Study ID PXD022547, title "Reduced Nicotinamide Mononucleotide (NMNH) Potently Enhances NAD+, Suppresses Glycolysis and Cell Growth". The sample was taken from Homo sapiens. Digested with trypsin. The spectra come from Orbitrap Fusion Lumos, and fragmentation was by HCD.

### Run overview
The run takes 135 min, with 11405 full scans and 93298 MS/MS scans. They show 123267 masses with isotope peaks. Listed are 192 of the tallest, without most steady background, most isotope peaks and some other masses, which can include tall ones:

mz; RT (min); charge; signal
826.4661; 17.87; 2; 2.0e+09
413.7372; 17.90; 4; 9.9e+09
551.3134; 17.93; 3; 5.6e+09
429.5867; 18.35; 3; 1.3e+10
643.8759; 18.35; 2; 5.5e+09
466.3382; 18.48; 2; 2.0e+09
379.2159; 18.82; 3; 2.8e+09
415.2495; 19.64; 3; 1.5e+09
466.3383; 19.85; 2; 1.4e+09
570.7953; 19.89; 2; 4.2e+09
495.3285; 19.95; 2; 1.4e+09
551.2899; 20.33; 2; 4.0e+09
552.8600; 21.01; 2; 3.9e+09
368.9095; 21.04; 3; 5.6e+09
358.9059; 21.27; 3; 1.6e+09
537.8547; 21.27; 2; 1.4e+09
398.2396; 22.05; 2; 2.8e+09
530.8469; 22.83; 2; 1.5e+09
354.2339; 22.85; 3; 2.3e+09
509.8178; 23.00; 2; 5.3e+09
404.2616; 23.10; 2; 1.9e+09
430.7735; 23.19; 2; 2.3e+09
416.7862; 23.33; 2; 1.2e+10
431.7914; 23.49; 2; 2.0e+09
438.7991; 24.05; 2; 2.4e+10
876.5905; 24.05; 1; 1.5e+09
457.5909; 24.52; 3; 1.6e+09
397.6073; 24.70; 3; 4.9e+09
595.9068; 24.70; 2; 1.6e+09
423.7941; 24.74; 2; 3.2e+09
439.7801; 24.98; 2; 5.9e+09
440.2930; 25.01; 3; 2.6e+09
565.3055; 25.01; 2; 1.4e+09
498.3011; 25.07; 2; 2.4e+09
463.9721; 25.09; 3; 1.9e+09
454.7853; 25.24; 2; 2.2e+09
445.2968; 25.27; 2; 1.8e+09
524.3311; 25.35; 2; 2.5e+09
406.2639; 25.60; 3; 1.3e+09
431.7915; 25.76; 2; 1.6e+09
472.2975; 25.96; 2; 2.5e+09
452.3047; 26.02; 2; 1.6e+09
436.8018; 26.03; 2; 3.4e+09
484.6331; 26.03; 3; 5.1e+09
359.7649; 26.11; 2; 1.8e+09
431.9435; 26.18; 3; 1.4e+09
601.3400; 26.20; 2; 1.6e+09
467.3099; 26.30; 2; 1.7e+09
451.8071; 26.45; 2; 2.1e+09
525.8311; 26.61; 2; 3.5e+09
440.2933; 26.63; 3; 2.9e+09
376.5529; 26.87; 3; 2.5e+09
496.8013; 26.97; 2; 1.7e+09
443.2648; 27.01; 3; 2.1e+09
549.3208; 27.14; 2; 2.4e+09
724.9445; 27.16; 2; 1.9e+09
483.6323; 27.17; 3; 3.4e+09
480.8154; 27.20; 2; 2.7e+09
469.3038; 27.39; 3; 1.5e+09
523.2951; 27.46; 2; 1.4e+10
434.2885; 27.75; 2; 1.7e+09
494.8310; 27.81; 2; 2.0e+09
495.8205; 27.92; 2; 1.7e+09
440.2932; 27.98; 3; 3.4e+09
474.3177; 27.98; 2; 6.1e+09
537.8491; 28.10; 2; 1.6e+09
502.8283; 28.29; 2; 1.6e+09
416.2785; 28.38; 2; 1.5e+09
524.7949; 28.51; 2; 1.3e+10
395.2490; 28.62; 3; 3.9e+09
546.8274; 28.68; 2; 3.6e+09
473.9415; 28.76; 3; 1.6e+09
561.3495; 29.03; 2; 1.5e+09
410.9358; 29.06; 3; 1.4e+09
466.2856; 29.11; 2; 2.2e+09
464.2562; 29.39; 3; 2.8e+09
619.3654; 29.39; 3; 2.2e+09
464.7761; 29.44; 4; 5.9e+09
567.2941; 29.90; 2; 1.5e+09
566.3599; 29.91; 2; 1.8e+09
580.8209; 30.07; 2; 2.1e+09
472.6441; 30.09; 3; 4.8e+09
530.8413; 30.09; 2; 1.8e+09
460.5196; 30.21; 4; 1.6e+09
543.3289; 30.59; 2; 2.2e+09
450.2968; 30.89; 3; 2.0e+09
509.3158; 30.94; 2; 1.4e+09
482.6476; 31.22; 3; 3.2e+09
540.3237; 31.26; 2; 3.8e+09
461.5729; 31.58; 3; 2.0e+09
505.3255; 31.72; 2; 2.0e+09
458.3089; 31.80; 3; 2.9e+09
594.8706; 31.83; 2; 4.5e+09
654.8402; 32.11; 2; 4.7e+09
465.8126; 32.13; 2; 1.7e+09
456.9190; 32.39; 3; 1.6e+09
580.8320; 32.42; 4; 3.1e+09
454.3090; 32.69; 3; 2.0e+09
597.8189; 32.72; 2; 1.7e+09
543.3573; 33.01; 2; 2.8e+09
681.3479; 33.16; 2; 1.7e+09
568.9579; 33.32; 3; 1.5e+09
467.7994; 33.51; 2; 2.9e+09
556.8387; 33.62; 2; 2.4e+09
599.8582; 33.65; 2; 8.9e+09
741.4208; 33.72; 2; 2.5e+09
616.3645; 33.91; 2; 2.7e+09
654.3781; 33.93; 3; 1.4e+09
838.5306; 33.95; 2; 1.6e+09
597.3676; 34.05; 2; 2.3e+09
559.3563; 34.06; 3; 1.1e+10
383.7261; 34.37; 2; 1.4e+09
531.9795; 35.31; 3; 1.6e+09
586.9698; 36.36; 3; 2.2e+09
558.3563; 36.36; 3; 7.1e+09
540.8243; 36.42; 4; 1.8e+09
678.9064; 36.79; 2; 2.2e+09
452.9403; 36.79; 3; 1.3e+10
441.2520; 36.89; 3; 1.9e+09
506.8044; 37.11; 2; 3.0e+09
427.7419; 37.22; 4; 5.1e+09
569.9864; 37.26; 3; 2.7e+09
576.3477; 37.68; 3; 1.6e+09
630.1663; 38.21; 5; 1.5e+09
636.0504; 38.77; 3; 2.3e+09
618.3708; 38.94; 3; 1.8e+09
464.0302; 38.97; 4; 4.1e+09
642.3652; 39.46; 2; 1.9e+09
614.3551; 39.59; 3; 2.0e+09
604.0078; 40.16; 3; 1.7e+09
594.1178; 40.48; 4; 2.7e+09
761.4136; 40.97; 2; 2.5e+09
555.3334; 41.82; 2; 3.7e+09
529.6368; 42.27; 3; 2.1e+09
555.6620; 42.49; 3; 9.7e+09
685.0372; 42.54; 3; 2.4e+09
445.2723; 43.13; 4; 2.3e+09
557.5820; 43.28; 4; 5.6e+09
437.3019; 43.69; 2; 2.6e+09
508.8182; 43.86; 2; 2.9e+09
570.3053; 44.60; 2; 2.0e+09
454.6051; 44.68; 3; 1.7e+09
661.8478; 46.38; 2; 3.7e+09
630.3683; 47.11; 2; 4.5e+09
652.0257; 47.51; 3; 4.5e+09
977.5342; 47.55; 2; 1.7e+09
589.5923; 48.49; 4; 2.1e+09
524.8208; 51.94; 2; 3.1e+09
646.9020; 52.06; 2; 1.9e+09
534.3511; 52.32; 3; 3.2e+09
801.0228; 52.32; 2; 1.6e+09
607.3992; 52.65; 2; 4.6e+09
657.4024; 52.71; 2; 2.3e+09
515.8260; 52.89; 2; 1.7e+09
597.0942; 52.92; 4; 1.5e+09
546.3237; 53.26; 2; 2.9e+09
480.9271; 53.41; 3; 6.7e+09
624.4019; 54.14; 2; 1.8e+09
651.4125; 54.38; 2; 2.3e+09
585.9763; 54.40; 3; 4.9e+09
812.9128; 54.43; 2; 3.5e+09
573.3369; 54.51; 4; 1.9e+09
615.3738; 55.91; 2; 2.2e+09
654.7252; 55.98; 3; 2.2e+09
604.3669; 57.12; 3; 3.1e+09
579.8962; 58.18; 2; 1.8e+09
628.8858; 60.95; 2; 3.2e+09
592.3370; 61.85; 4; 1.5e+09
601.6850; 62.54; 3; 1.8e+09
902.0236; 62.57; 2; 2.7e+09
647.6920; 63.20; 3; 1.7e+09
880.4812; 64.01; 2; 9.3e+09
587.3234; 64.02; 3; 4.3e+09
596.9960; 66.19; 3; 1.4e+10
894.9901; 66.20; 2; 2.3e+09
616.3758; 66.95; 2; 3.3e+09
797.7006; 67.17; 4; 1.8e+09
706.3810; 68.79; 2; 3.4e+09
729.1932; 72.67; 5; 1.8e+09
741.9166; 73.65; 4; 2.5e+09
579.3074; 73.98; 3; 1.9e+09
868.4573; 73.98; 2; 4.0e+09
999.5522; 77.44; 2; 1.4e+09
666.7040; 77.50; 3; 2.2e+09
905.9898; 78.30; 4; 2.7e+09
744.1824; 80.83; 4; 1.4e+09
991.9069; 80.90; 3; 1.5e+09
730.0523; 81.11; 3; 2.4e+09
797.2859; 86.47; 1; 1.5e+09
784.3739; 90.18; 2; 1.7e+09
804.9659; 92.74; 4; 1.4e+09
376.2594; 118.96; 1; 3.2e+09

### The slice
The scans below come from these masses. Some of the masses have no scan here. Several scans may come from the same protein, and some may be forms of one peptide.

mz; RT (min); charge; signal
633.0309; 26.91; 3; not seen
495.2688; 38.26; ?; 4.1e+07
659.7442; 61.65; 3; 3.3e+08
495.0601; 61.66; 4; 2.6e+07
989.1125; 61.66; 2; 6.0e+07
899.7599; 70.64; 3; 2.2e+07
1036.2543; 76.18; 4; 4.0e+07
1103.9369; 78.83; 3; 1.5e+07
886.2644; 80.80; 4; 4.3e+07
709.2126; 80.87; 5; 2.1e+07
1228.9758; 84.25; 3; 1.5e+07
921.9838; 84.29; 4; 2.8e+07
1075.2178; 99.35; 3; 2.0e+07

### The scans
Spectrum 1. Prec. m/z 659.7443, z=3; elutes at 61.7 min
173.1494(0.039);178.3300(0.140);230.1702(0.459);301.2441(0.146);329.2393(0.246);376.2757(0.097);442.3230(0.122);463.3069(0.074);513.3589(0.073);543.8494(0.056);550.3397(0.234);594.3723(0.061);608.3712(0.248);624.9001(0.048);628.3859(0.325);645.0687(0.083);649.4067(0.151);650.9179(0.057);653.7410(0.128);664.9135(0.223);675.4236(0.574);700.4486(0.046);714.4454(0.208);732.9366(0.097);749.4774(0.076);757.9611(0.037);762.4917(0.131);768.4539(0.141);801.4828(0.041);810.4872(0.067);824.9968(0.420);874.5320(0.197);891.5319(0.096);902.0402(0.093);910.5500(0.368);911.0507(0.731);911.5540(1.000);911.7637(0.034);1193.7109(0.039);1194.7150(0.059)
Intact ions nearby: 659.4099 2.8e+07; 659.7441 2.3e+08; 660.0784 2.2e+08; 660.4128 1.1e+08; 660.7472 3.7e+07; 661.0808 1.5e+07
Proposed sequence: (+229.16)-VLADTK(+229.16)ELVSSK(+229.16), probability 0.99
Matched peaks:
m/z 675.4236: y8 2+
m/z 230.1702: tag ion
m/z 824.9968: y11 2+
m/z 628.3859: b4
m/z 608.3712: b7 2+
m/z 329.2393: b1
m/z 550.3397: y3
m/z 664.9135: b8 2+
m/z 714.4454: b9 2+
m/z 649.4067: y4
m/z 301.2441: a1
m/z 768.4539: y10 2+
m/z 762.4917: y5
m/z 653.7410: precursor-H2O 3+
m/z 442.3230: b2
m/z 376.2757: y1
m/z 732.9366: y9 2+
m/z 891.5319: y6
m/z 463.3069: y2
m/z 513.3589: b3
m/z 543.8494: b6 2+
m/z 624.9001: y7 2+
m/z 801.4828: b11 2+
m/z 757.9611: b10 2+

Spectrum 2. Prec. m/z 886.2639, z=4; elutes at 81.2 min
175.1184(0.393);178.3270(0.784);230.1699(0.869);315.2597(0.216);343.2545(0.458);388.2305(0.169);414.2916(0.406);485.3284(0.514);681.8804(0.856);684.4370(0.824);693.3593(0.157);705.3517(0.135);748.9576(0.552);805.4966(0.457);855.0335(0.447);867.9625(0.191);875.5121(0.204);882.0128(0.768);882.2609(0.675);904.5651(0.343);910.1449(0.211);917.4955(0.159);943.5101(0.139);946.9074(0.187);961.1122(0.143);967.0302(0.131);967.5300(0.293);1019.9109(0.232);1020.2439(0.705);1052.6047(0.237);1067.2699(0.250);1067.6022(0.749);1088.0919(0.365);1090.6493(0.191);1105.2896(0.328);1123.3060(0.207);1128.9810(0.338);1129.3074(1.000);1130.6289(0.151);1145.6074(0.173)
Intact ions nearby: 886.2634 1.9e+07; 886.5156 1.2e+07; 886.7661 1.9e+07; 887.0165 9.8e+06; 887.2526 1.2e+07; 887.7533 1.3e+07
Proposed sequence: (+229.16)-IAAPLTK(+229.16)VDEIVVLSGDNSK(+229.16)VTSEVNR, probability 0.99
Matched peaks:
m/z 230.1699: tag ion
m/z 681.8804: y10 2+
m/z 684.4370: b9 2+
m/z 882.0128: precursor-NH3 4+
m/z 1067.6022: y26 3+ iso1
m/z 1020.2439: y24 3+ iso1
m/z 882.2609: precursor-NH3 4+ iso1
m/z 748.9576: b10 2+
m/z 485.3284: b3
m/z 343.2545: b1
m/z 805.4966: b11 2+
m/z 855.0335: b12 2+
m/z 414.2916: b2
m/z 175.1184: y1
m/z 1088.0919: y18 2+
m/z 904.5651: b13 2+
m/z 967.5300: y16 2+ iso1
m/z 1067.2699: y26 3+
m/z 1019.9109: y24 3+
m/z 315.2597: a1
m/z 1123.3060: b26 3+
m/z 867.9625: y14 2+
m/z 1090.6493: b17 2+
m/z 1145.6074: y19 2+
m/z 388.2305: y3
m/z 917.4955: y15 2+
m/z 961.1122: b14 2+
m/z 705.3517: y6
m/z 967.0302: y16 2+

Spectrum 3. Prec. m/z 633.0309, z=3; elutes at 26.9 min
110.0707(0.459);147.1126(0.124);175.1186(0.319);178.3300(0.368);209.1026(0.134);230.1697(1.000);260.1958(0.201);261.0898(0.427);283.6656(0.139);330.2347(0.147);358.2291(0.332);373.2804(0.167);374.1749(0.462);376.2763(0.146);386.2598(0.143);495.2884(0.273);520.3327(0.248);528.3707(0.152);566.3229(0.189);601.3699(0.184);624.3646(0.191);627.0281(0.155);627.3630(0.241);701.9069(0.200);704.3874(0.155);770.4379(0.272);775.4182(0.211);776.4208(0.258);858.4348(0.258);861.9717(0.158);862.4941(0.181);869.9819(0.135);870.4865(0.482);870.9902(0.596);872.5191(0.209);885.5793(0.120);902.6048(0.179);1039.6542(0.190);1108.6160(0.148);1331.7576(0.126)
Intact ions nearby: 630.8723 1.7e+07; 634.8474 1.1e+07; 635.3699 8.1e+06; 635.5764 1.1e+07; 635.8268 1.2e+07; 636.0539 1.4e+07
Proposed sequence: (+229.16)-QHAYEHSLGK(+229.16)LR, probability 0.99
Matched peaks:
m/z 230.1697: tag ion
m/z 110.0707: Imm-H
m/z 358.2291: b1
m/z 175.1186: y1
m/z 495.2884: b2
m/z 770.4379: y11 2+
m/z 858.4348: b5
m/z 520.3327: y7 2+
m/z 627.3630: precursor-NH3 3+
m/z 701.9069: y10 2+
m/z 1039.6542: y7
m/z 566.3229: b3
m/z 902.6048: y6
m/z 861.9717: b11 2+
m/z 627.0281: precursor-H2O 3+
m/z 528.3707: int LGK(+229.16)
m/z 330.2347: a1
m/z 283.6656: b3 2+
m/z 1331.7576: y9
m/z 885.5793: y6-NH3

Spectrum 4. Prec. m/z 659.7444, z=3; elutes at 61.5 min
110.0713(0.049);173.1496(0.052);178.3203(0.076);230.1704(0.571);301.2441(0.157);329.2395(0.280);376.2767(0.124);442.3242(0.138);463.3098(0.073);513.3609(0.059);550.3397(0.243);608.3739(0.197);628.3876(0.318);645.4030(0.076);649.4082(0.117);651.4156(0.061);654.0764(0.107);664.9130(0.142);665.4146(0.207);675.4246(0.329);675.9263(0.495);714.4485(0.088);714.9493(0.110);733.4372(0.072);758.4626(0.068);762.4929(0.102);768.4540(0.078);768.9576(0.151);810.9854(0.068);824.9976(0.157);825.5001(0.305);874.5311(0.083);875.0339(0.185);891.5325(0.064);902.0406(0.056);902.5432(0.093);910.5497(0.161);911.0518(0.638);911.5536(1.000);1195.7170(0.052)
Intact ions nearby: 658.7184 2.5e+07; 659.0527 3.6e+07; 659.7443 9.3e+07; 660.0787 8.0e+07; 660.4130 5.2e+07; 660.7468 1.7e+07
The same precursor as scan 1 and at about the same time. The peaks in common include that scan's y2, y3, y4, y5, y6, y8 2+, y10 2+ and y11 2+.
Proposed sequence: (+229.16)-VLADTK(+229.16)ELVSSK(+229.16), probability 0.99
Matched peaks:
m/z 230.1704: tag ion
m/z 675.9263: y8 2+ iso1
m/z 675.4246: y8 2+
m/z 628.3876: b4
m/z 825.5001: y11 2+ iso1
m/z 329.2395: b1
m/z 550.3397: y3
m/z 665.4146: b8 2+ iso1
m/z 608.3739: b7 2+
m/z 301.2441: a1
m/z 824.9976: y11 2+
m/z 664.9130: b8 2+
m/z 442.3242: b2
m/z 376.2767: y1
m/z 649.4082: y4
m/z 714.9493: b9 2+ iso1
m/z 654.0764: precursor-NH3 3+
m/z 762.4929: y5
m/z 714.4485: b9 2+
m/z 768.4540: y10 2+
m/z 463.3098: y2
m/z 891.5325: y6
m/z 513.3609: b3

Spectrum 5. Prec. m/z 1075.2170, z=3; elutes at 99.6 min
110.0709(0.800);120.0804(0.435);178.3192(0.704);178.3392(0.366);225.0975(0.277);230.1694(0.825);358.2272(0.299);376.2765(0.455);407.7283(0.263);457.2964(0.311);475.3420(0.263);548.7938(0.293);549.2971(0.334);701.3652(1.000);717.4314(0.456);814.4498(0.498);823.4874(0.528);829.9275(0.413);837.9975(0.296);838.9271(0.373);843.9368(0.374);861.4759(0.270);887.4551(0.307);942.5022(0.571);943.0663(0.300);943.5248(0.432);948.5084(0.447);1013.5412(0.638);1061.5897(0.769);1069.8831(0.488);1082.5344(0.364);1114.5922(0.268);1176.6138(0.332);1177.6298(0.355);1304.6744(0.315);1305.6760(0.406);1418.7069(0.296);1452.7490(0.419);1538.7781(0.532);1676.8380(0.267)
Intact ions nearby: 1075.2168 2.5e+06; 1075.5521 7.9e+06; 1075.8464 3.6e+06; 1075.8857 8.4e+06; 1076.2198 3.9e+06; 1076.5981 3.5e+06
Proposed sequence: (+229.16)-QVEDLQATFSSIHSFQDLSSSILAQSR, probability 0.99
Matched peaks:
m/z 701.3652: b4
m/z 230.1694: tag ion
m/z 110.0709: Imm-H
m/z 1061.5897: y10
m/z 1013.5412: b7
m/z 942.5022: b6
m/z 1538.7781: y14
m/z 814.4498: b5
m/z 948.5084: y9
m/z 120.0804: Imm-F
m/z 1305.6760: y12 iso1
m/z 1176.6138: y11
m/z 1304.6744: y12
m/z 457.2964: b2
m/z 358.2272: b1
m/z 1418.7069: b11-NH3
m/z 225.0975: int HS
m/z 861.4759: y8
m/z 1114.5922: b8

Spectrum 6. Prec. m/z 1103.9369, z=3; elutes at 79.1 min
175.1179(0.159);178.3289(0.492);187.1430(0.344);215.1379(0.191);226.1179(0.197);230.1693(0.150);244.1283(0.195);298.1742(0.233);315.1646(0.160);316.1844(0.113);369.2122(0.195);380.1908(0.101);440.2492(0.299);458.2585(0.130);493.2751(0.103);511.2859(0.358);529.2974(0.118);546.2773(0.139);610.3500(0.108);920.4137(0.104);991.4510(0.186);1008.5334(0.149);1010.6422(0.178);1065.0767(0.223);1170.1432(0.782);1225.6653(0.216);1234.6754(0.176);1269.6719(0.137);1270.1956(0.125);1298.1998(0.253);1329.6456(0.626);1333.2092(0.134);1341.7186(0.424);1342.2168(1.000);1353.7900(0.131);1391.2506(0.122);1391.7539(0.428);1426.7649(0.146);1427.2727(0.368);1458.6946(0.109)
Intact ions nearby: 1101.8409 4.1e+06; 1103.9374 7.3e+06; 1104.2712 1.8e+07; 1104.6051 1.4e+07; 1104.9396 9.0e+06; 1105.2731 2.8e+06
Proposed sequence: TLTAAAVSGAQPILSK(+229.16)LEPQIASASEYAHR, probability 0.99
Matched peaks:
m/z 1342.2168: y23 2+ iso1
m/z 1170.1432: y19 2+
m/z 1329.6456: y12
m/z 1341.7186: y23 2+
m/z 1427.2727: y25 2+ iso1
m/z 511.2859: b6-H2O
m/z 187.1430: a2
m/z 440.2492: b5-H2O
m/z 1298.1998: y22 2+
m/z 298.1742: b3-H2O
m/z 1065.0767: y17 2+
m/z 1225.6653: y20-NH3 2+
m/z 226.1179: int QP
m/z 369.2122: b4-H2O
m/z 244.1283: int TAA
m/z 215.1379: b2
m/z 991.4510: y9
m/z 315.1646: int TAAA
m/z 175.1179: y1
m/z 230.1693: tag ion
m/z 1008.5334: y16 2+
m/z 1426.7649: y25 2+
m/z 546.2773: y4
m/z 1333.2092: y23-NH3 2+
m/z 458.2585: b5
m/z 1391.2506: y24 2+
m/z 529.2974: b6
m/z 316.1844: b3
m/z 1458.6946: y13
m/z 610.3500: b7-H2O
m/z 920.4137: y8

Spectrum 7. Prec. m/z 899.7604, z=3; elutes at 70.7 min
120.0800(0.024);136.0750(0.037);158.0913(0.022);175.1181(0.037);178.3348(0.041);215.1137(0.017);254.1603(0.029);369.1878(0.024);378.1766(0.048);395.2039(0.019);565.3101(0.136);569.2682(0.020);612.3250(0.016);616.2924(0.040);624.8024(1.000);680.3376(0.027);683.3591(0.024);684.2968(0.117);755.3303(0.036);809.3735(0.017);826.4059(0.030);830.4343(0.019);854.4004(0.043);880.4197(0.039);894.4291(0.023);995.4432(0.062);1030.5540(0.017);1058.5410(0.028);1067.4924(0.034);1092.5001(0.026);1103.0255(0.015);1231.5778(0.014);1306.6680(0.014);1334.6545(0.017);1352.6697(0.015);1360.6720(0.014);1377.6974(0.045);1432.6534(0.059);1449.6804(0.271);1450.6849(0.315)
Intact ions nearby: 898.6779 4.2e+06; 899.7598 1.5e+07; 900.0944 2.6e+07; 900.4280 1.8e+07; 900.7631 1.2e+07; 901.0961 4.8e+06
Proposed sequence: RGGPPFAFVEFEDPRDAEDAVYGR, probability 0.99
Matched peaks:
m/z 624.8024: y11 2+
m/z 1450.6849: b13 iso1
m/z 1449.6804: b13
m/z 565.3101: y5
m/z 684.2968: int PRDAED
m/z 995.4432: y9
m/z 1432.6534: b13-NH3
m/z 378.1766: y3-NH3
m/z 616.2924: y11-NH3 2+
m/z 880.4197: y8
m/z 175.1181: y1
m/z 136.0750: Imm-Y
m/z 254.1603: int PR
m/z 1058.5410: b10
m/z 680.3376: y6
m/z 369.1878: int DPR
m/z 120.0800: Imm-F
m/z 683.3591: b7
m/z 158.0913: y1-NH3
m/z 569.2682: int PRDAE
m/z 395.2039: y3
m/z 830.4343: b8
m/z 1334.6545: b12
m/z 1030.5540: a10
m/z 215.1137: y2-NH3
m/z 809.3735: y7
m/z 612.3250: b6
m/z 1231.5778: y11-NH3

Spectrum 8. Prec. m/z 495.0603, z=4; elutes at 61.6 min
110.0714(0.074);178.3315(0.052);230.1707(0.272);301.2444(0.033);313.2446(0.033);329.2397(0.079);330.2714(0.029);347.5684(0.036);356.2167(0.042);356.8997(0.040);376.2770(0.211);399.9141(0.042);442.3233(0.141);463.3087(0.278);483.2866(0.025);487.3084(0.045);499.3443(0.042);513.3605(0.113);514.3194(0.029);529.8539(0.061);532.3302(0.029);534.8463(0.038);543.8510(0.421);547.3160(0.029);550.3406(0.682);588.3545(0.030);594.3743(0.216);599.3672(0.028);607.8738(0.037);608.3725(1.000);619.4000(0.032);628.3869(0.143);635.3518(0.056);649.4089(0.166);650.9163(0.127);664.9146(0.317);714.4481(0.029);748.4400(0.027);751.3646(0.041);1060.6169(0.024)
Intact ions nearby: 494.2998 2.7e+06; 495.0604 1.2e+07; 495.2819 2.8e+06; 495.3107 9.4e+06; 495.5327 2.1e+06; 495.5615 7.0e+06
Same neutral mass as scan 4, in a different charge state and at about the same time. Shared peaks include scan 4's b4, b7 2+, b8 2+, b9 2+, y1, y2, y3 and y4.
Proposed sequence: (+229.16)-VLADTK(+229.16)ELVSSK(+229.16), probability 0.99
Matched peaks:
m/z 608.3725: b7 2+
m/z 550.3406: y3
m/z 543.8510: b6 2+
m/z 664.9146: b8 2+
m/z 463.3087: y2
m/z 230.1707: tag ion
m/z 376.2770: y1
m/z 649.4089: y4
m/z 628.3869: b4
m/z 442.3233: b2
m/z 513.3605: b3
m/z 329.2397: b1
m/z 487.3084: int K(+229.16)E
m/z 534.8463: b6-H2O 2+
m/z 301.2444: a1
m/z 588.3545: int TK(+229.16)E
m/z 714.4481: b9 2+
m/z 532.3302: y3-H2O
m/z 599.3672: b7-H2O 2+

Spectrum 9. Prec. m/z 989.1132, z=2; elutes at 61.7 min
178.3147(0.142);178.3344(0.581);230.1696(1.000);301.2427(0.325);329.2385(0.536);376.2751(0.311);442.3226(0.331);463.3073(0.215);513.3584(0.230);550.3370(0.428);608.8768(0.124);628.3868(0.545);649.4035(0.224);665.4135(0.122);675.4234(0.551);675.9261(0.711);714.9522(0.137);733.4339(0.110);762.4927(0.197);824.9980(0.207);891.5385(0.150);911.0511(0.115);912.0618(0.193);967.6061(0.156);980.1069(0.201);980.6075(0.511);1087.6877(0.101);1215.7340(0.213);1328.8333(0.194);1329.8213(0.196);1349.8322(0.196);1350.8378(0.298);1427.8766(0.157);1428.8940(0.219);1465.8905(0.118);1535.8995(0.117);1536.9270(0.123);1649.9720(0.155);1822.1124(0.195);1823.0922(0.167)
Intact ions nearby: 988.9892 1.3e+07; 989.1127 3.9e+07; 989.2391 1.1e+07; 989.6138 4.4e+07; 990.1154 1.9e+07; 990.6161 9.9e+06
The same neutral mass as scan 8, at another charge and at about the same time. The peaks in common include that scan's b1, b2, b3, b4, y1, y2, y3 and y4.
Proposed sequence: (+229.16)-VLADTK(+229.16)ELVSSK(+229.16), probability 0.99
Matched peaks:
m/z 230.1696: tag ion
m/z 675.9261: y8 2+ iso1
m/z 675.4234: y8 2+
m/z 628.3868: b4
m/z 329.2385: b1
m/z 980.6075: precursor-NH3 2+
m/z 550.3370: y3
m/z 442.3226: b2
m/z 301.2427: a1
m/z 376.2751: y1
m/z 1350.8378: y8 iso1
m/z 513.3584: b3
m/z 649.4035: y4
m/z 463.3073: y2
m/z 1215.7340: b7
m/z 824.9980: y11 2+
m/z 980.1069: precursor-H2O 2+
m/z 762.4927: y5
m/z 1349.8322: y8
m/z 1427.8766: b9
m/z 891.5385: y6
m/z 1535.8995: y10

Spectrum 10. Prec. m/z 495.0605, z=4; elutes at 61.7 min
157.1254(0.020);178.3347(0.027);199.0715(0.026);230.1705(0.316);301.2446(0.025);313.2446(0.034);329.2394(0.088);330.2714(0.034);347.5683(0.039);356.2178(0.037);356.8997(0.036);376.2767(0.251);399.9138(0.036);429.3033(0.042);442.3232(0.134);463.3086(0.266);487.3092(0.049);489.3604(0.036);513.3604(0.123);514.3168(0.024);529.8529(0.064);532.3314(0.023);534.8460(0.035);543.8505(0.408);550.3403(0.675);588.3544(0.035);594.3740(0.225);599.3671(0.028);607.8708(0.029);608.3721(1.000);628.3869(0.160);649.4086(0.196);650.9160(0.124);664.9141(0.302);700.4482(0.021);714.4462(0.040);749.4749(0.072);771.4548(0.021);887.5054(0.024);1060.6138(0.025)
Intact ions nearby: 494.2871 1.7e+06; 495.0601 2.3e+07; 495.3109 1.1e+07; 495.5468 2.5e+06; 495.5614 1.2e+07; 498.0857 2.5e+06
The same precursor as scan 8 and at about the same time. The peaks in common include that scan's b6 2+, b7 2+, b8 2+, b9 2+, y1, y2, y3 and y4.
Proposed sequence: (+229.16)-VLADTK(+229.16)ELVSSK(+229.16), probability 0.99
Matched peaks:
m/z 608.3721: b7 2+
m/z 550.3403: y3
m/z 543.8505: b6 2+
m/z 230.1705: tag ion
m/z 664.9141: b8 2+
m/z 463.3086: y2
m/z 376.2767: y1
m/z 649.4086: y4
m/z 628.3869: b4
m/z 442.3232: b2
m/z 513.3604: b3
m/z 329.2394: b1
m/z 487.3092: int K(+229.16)E
m/z 714.4462: b9 2+
m/z 588.3544: int TK(+229.16)E
m/z 534.8460: b6-H2O 2+
m/z 599.3671: b7-H2O 2+
m/z 301.2446: a1
m/z 532.3314: y3-H2O

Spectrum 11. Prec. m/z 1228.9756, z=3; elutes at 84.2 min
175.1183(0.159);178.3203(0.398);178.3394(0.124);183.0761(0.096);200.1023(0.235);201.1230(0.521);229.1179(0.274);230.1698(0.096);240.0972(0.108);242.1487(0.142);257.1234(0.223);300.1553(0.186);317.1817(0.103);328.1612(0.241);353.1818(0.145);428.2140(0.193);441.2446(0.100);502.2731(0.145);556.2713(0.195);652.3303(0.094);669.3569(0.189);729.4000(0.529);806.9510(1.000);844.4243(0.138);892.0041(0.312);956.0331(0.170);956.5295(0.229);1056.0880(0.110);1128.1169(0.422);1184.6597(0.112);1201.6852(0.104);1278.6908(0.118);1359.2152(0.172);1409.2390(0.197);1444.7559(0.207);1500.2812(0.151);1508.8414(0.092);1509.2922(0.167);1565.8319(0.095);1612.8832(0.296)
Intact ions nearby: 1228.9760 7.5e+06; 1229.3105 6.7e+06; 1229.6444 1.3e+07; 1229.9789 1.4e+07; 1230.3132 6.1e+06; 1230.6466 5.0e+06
Proposed sequence: DIAQQLQATC(+57.02)TSLGSSIQGLPTNVK(+229.16)DQVQQAR, probability 0.99
Matched peaks:
m/z 806.9510: y12 2+
m/z 729.4000: y6
m/z 201.1230: a2
m/z 1128.1169: y19 2+
m/z 892.0041: y14 2+
m/z 1612.8832: y12
m/z 229.1179: b2
m/z 328.1612: int AQQ
m/z 200.1023: int AQ
m/z 956.5295: y15 2+ iso1
m/z 257.1234: int QQ
m/z 1444.7559: y25 2+
m/z 1409.2390: y24 2+
m/z 556.2713: b5
m/z 428.2140: b4
m/z 669.3569: b6
m/z 300.1553: b3
m/z 956.0331: y15 2+
m/z 175.1183: y1
m/z 1500.2812: y26-NH3 2+
m/z 502.2731: y4
m/z 242.1487: int QL
m/z 844.4243: y7
m/z 1278.6908: y22 2+
m/z 1184.6597: y20 2+
m/z 1056.0880: y17 2+
m/z 1201.6852: y8
m/z 441.2446: int IAQQ
m/z 230.1698: tag ion
m/z 652.3303: b6-NH3

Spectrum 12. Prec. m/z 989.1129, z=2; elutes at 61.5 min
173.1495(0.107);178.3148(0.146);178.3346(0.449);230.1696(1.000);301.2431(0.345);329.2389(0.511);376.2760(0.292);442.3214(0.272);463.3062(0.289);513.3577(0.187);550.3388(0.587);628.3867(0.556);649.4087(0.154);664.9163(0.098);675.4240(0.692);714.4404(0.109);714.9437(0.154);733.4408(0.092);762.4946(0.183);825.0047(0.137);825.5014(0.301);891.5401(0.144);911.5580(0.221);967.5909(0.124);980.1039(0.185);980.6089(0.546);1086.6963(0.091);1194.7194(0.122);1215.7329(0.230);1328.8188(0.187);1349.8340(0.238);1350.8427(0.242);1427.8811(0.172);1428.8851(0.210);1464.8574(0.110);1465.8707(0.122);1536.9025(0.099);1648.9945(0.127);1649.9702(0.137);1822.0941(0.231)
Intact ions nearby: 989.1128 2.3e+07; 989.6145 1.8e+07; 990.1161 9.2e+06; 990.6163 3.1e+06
Same neutral mass as scan 4, at another charge and at about the same time. Shared peaks include that scan's y1, y2, y3, y4, y5, y6, y8 2+ and y11 2+.
Proposed sequence: (+229.16)-VLADTK(+229.16)ELVSSK(+229.16), probability 0.99
Matched peaks:
m/z 230.1696: tag ion
m/z 675.4240: y8 2+
m/z 550.3388: y3
m/z 628.3867: b4
m/z 980.6089: precursor-NH3 2+
m/z 329.2389: b1
m/z 301.2431: a1
m/z 376.2760: y1
m/z 463.3062: y2
m/z 442.3214: b2
m/z 1350.8427: y8 iso1
m/z 1349.8340: y8
m/z 1215.7329: b7
m/z 1428.8851: b9 iso1
m/z 1328.8188: b8
m/z 513.3577: b3
m/z 980.1039: precursor-H2O 2+
m/z 762.4946: y5
m/z 1427.8811: b9
m/z 649.4087: y4
m/z 714.9437: b9 2+ iso1
m/z 891.5401: y6
m/z 825.0047: y11 2+
m/z 1648.9945: y11
m/z 1465.8707: y9 iso1
m/z 1464.8574: y9
m/z 714.4404: b9 2+
m/z 664.9163: b8 2+
m/z 1086.6963: b6

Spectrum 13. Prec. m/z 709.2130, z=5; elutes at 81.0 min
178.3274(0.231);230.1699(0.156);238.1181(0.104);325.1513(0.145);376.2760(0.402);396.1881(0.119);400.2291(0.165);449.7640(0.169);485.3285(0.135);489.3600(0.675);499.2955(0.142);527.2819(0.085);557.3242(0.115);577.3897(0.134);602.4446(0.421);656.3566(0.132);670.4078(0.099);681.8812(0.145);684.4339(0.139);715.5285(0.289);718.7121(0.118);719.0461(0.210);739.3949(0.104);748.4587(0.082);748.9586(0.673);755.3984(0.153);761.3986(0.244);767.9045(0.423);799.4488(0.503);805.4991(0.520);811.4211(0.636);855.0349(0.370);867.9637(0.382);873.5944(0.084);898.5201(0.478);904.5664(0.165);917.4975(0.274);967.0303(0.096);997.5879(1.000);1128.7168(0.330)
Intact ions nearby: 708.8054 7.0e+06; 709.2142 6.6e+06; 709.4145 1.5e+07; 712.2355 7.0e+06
The same neutral mass as scan 2, at another charge and at about the same time. The peaks in common include that scan's b10 2+, b11 2+, b12 2+, b13 2+, y10 2+, y14 2+, y15 2+ and y16 2+.
Proposed sequence: (+229.16)-IAAPLTK(+229.16)VDEIVVLSGDNSK(+229.16)VTSEVNR, probability 0.90
Matched peaks:
m/z 748.9586: b10 2+
m/z 811.4211: y13 2+
m/z 805.4991: b11 2+
m/z 767.9045: y12 2+
m/z 867.9637: y14 2+
m/z 855.0349: b12 2+
m/z 917.4975: y15 2+
m/z 904.5664: b13 2+
m/z 230.1699: tag ion
m/z 681.8812: y10 2+
m/z 684.4339: b9 2+
m/z 485.3285: b3
m/z 577.3897: b7 2+
m/z 739.3949: y11 2+
m/z 967.0303: y16 2+
Probable second peptide in the scan: (+229.16)-QAQIEVVPSASALIIK(+229.16) (3+, m/z 709.10): y1 376.2760, y2 489.3600, b3 557.3242, y3 602.4446, b4 670.4078, y4 715.5285, b5 799.4488, y6 873.5944, b6 898.5201, b7 997.5879, y9 1128.7168

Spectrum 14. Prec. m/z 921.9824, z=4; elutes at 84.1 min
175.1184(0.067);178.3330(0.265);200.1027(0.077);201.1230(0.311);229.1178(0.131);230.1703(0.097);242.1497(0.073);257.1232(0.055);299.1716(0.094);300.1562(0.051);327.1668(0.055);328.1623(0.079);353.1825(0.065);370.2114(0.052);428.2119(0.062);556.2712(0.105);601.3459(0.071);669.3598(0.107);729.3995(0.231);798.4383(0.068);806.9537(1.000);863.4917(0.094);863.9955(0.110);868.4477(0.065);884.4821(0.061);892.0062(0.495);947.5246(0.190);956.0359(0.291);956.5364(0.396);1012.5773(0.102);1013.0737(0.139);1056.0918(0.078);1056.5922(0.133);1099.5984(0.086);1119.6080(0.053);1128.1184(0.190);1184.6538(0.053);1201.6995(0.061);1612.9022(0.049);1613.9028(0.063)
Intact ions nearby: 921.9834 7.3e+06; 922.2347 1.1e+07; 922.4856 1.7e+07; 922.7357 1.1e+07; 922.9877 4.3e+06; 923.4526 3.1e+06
Same neutral mass as scan 11, at another charge and at about the same time. Recurring here: that scan's y8, y12, y12 2+, y14 2+, y15 2+, y17 2+, y19 2+ and y20 2+.
Proposed sequence: DIAQQLQATC(+57.02)TSLGSSIQGLPTNVK(+229.16)DQVQQAR, probability 0.99
Matched peaks:
m/z 806.9537: y12 2+
m/z 892.0062: y14 2+
m/z 956.5364: y15 2+ iso1
m/z 201.1230: a2
m/z 956.0359: y15 2+
m/z 729.3995: y6
m/z 1128.1184: y19 2+
m/z 947.5246: y15-NH3 2+
m/z 1013.0737: y16 2+ iso1
m/z 1056.5922: y17 2+ iso1
m/z 229.1178: b2
m/z 863.9955: y13 2+ iso1
m/z 669.3598: b6
m/z 556.2712: b5
m/z 1012.5773: y16 2+
m/z 230.1703: tag ion
m/z 863.4917: y13 2+
m/z 299.1716: int IQG
m/z 1099.5984: y18 2+
m/z 328.1623: int AQQ
m/z 1056.0918: y17 2+
m/z 200.1027: int AQ
m/z 242.1497: int QL
m/z 601.3459: y5
m/z 798.4383: y12-NH3 2+
m/z 175.1184: y1
m/z 868.4477: b8
m/z 1613.9028: y12 iso1
m/z 428.2119: b4
m/z 1201.6995: y8
m/z 257.1232: int QQ
m/z 1184.6538: y20 2+
m/z 1119.6080: y19-NH3 2+
m/z 370.2114: int QQL
m/z 300.1562: b3
m/z 1612.9022: y12

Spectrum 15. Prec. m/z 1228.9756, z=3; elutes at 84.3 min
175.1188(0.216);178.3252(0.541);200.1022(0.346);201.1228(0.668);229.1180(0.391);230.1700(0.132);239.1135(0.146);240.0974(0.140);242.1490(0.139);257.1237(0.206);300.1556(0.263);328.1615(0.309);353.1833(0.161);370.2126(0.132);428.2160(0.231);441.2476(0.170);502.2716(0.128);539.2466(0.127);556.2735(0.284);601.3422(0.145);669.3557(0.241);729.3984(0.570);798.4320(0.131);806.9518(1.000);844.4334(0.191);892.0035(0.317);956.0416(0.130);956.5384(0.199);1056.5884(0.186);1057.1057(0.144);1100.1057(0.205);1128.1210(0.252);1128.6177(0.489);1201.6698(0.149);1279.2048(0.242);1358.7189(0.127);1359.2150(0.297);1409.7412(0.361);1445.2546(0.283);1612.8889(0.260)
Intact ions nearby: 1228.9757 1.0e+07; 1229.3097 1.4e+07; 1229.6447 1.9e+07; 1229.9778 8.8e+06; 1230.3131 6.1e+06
Same precursor as scan 11 and at about the same time. Recurring here: that scan's y6, y7, y8, y12, y12 2+, y14 2+, y15 2+ and y19 2+.
Proposed sequence: DIAQQLQATC(+57.02)TSLGSSIQGLPTNVK(+229.16)DQVQQAR, probability 0.99
Matched peaks:
m/z 806.9518: y12 2+
m/z 201.1228: a2
m/z 729.3984: y6
m/z 1128.6177: y19 2+ iso1
m/z 229.1180: b2
m/z 200.1022: int AQ
m/z 892.0035: y14 2+
m/z 328.1615: int AQQ
m/z 1359.2150: y23 2+ iso1
m/z 556.2735: b5
m/z 300.1556: b3
m/z 1612.8889: y12
m/z 1128.1210: y19 2+
m/z 669.3557: b6
m/z 428.2160: b4
m/z 175.1188: y1
m/z 257.1237: int QQ
m/z 956.5384: y15 2+ iso1
m/z 844.4334: y7
m/z 441.2476: int IAQQ
m/z 1201.6698: y8
m/z 601.3422: y5
m/z 242.1490: int QL
m/z 230.1700: tag ion
m/z 798.4320: y12-NH3 2+
m/z 956.0416: y15 2+
m/z 502.2716: y4
m/z 1358.7189: y23 2+
m/z 539.2466: b5-NH3

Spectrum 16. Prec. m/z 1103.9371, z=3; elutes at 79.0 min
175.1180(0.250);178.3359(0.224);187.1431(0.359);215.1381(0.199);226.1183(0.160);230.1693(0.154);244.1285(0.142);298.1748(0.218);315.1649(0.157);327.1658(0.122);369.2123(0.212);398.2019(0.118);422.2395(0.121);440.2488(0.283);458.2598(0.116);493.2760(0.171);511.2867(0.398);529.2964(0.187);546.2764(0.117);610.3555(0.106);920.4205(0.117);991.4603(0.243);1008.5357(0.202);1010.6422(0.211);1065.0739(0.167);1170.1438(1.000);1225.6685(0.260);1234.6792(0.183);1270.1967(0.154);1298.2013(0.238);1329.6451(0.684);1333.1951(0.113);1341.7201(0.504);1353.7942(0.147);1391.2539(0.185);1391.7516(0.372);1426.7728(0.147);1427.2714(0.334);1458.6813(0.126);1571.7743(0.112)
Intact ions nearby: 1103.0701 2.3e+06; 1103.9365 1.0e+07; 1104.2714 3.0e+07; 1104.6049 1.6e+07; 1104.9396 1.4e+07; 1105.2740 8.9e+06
Same precursor as scan 6 and at about the same time. Shared peaks include that scan's y13, y16 2+, y17 2+, y19 2+, y22 2+, y23 2+, y24 2+ and y25 2+.
Proposed sequence: TLTAAAVSGAQPILSK(+229.16)LEPQIASASEYAHR, probability 0.99
Matched peaks:
m/z 1170.1438: y19 2+
m/z 1329.6451: y12
m/z 1341.7201: y23 2+
m/z 511.2867: b6-H2O
m/z 1391.7516: y24 2+ iso1
m/z 187.1431: a2
m/z 1427.2714: y25 2+ iso1
m/z 440.2488: b5-H2O
m/z 1225.6685: y20-NH3 2+
m/z 175.1180: y1
m/z 991.4603: y9
m/z 1298.2013: y22 2+
m/z 298.1748: b3-H2O
m/z 369.2123: b4-H2O
m/z 1008.5357: y16 2+
m/z 215.1381: b2
m/z 529.2964: b6
m/z 1391.2539: y24 2+
m/z 1065.0739: y17 2+
m/z 226.1183: int QP
m/z 315.1649: int TAAA
m/z 230.1693: tag ion
m/z 1426.7728: y25 2+
m/z 244.1285: int TAA
m/z 1458.6813: y13
m/z 920.4205: y8
m/z 546.2764: y4
m/z 458.2598: b5
m/z 1333.1951: y23-NH3 2+
m/z 1571.7743: y14
m/z 610.3555: b7-H2O

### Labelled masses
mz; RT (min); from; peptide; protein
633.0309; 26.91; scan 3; (+229.16)-QHAYEHSLGK(+229.16)LR; PLIN3
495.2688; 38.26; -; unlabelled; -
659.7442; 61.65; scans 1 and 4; (+229.16)-VLADTK(+229.16)ELVSSK(+229.16); PLIN3
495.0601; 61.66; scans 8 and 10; (+229.16)-VLADTK(+229.16)ELVSSK(+229.16); PLIN3
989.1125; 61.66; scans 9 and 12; (+229.16)-VLADTK(+229.16)ELVSSK(+229.16); PLIN3
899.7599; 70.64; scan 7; RGGPPFAFVEFEDPRDAEDAVYGR; SRSF1
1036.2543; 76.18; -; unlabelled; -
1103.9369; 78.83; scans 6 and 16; TLTAAAVSGAQPILSK(+229.16)LEPQIASASEYAHR; PLIN3
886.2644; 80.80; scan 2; (+229.16)-IAAPLTK(+229.16)VDEIVVLSGDNSK(+229.16)VTSEVNR; FLOT2
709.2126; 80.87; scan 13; (+229.16)-IAAPLTK(+229.16)VDEIVVLSGDNSK(+229.16)VTSEVNR; FLOT2
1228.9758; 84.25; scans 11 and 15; DIAQQLQATC(+57.02)TSLGSSIQGLPTNVK(+229.16)DQVQQAR; PLIN3
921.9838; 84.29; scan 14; DIAQQLQATC(+57.02)TSLGSSIQGLPTNVK(+229.16)DQVQQAR; PLIN3
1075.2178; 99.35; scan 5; (+229.16)-QVEDLQATFSSIHSFQDLSSSILAQSR; PLIN3

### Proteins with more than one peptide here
- Scans 1, 3, 4, 5, 6, 8, 9, 10, 11, 12, 14, 15 and 16: 5 peptides of Perilipin-3 (PLIN3, O60664). These scans cover residues 69-98, 117-128, 248-259, 332-363 and 365-391 of its 434 residues.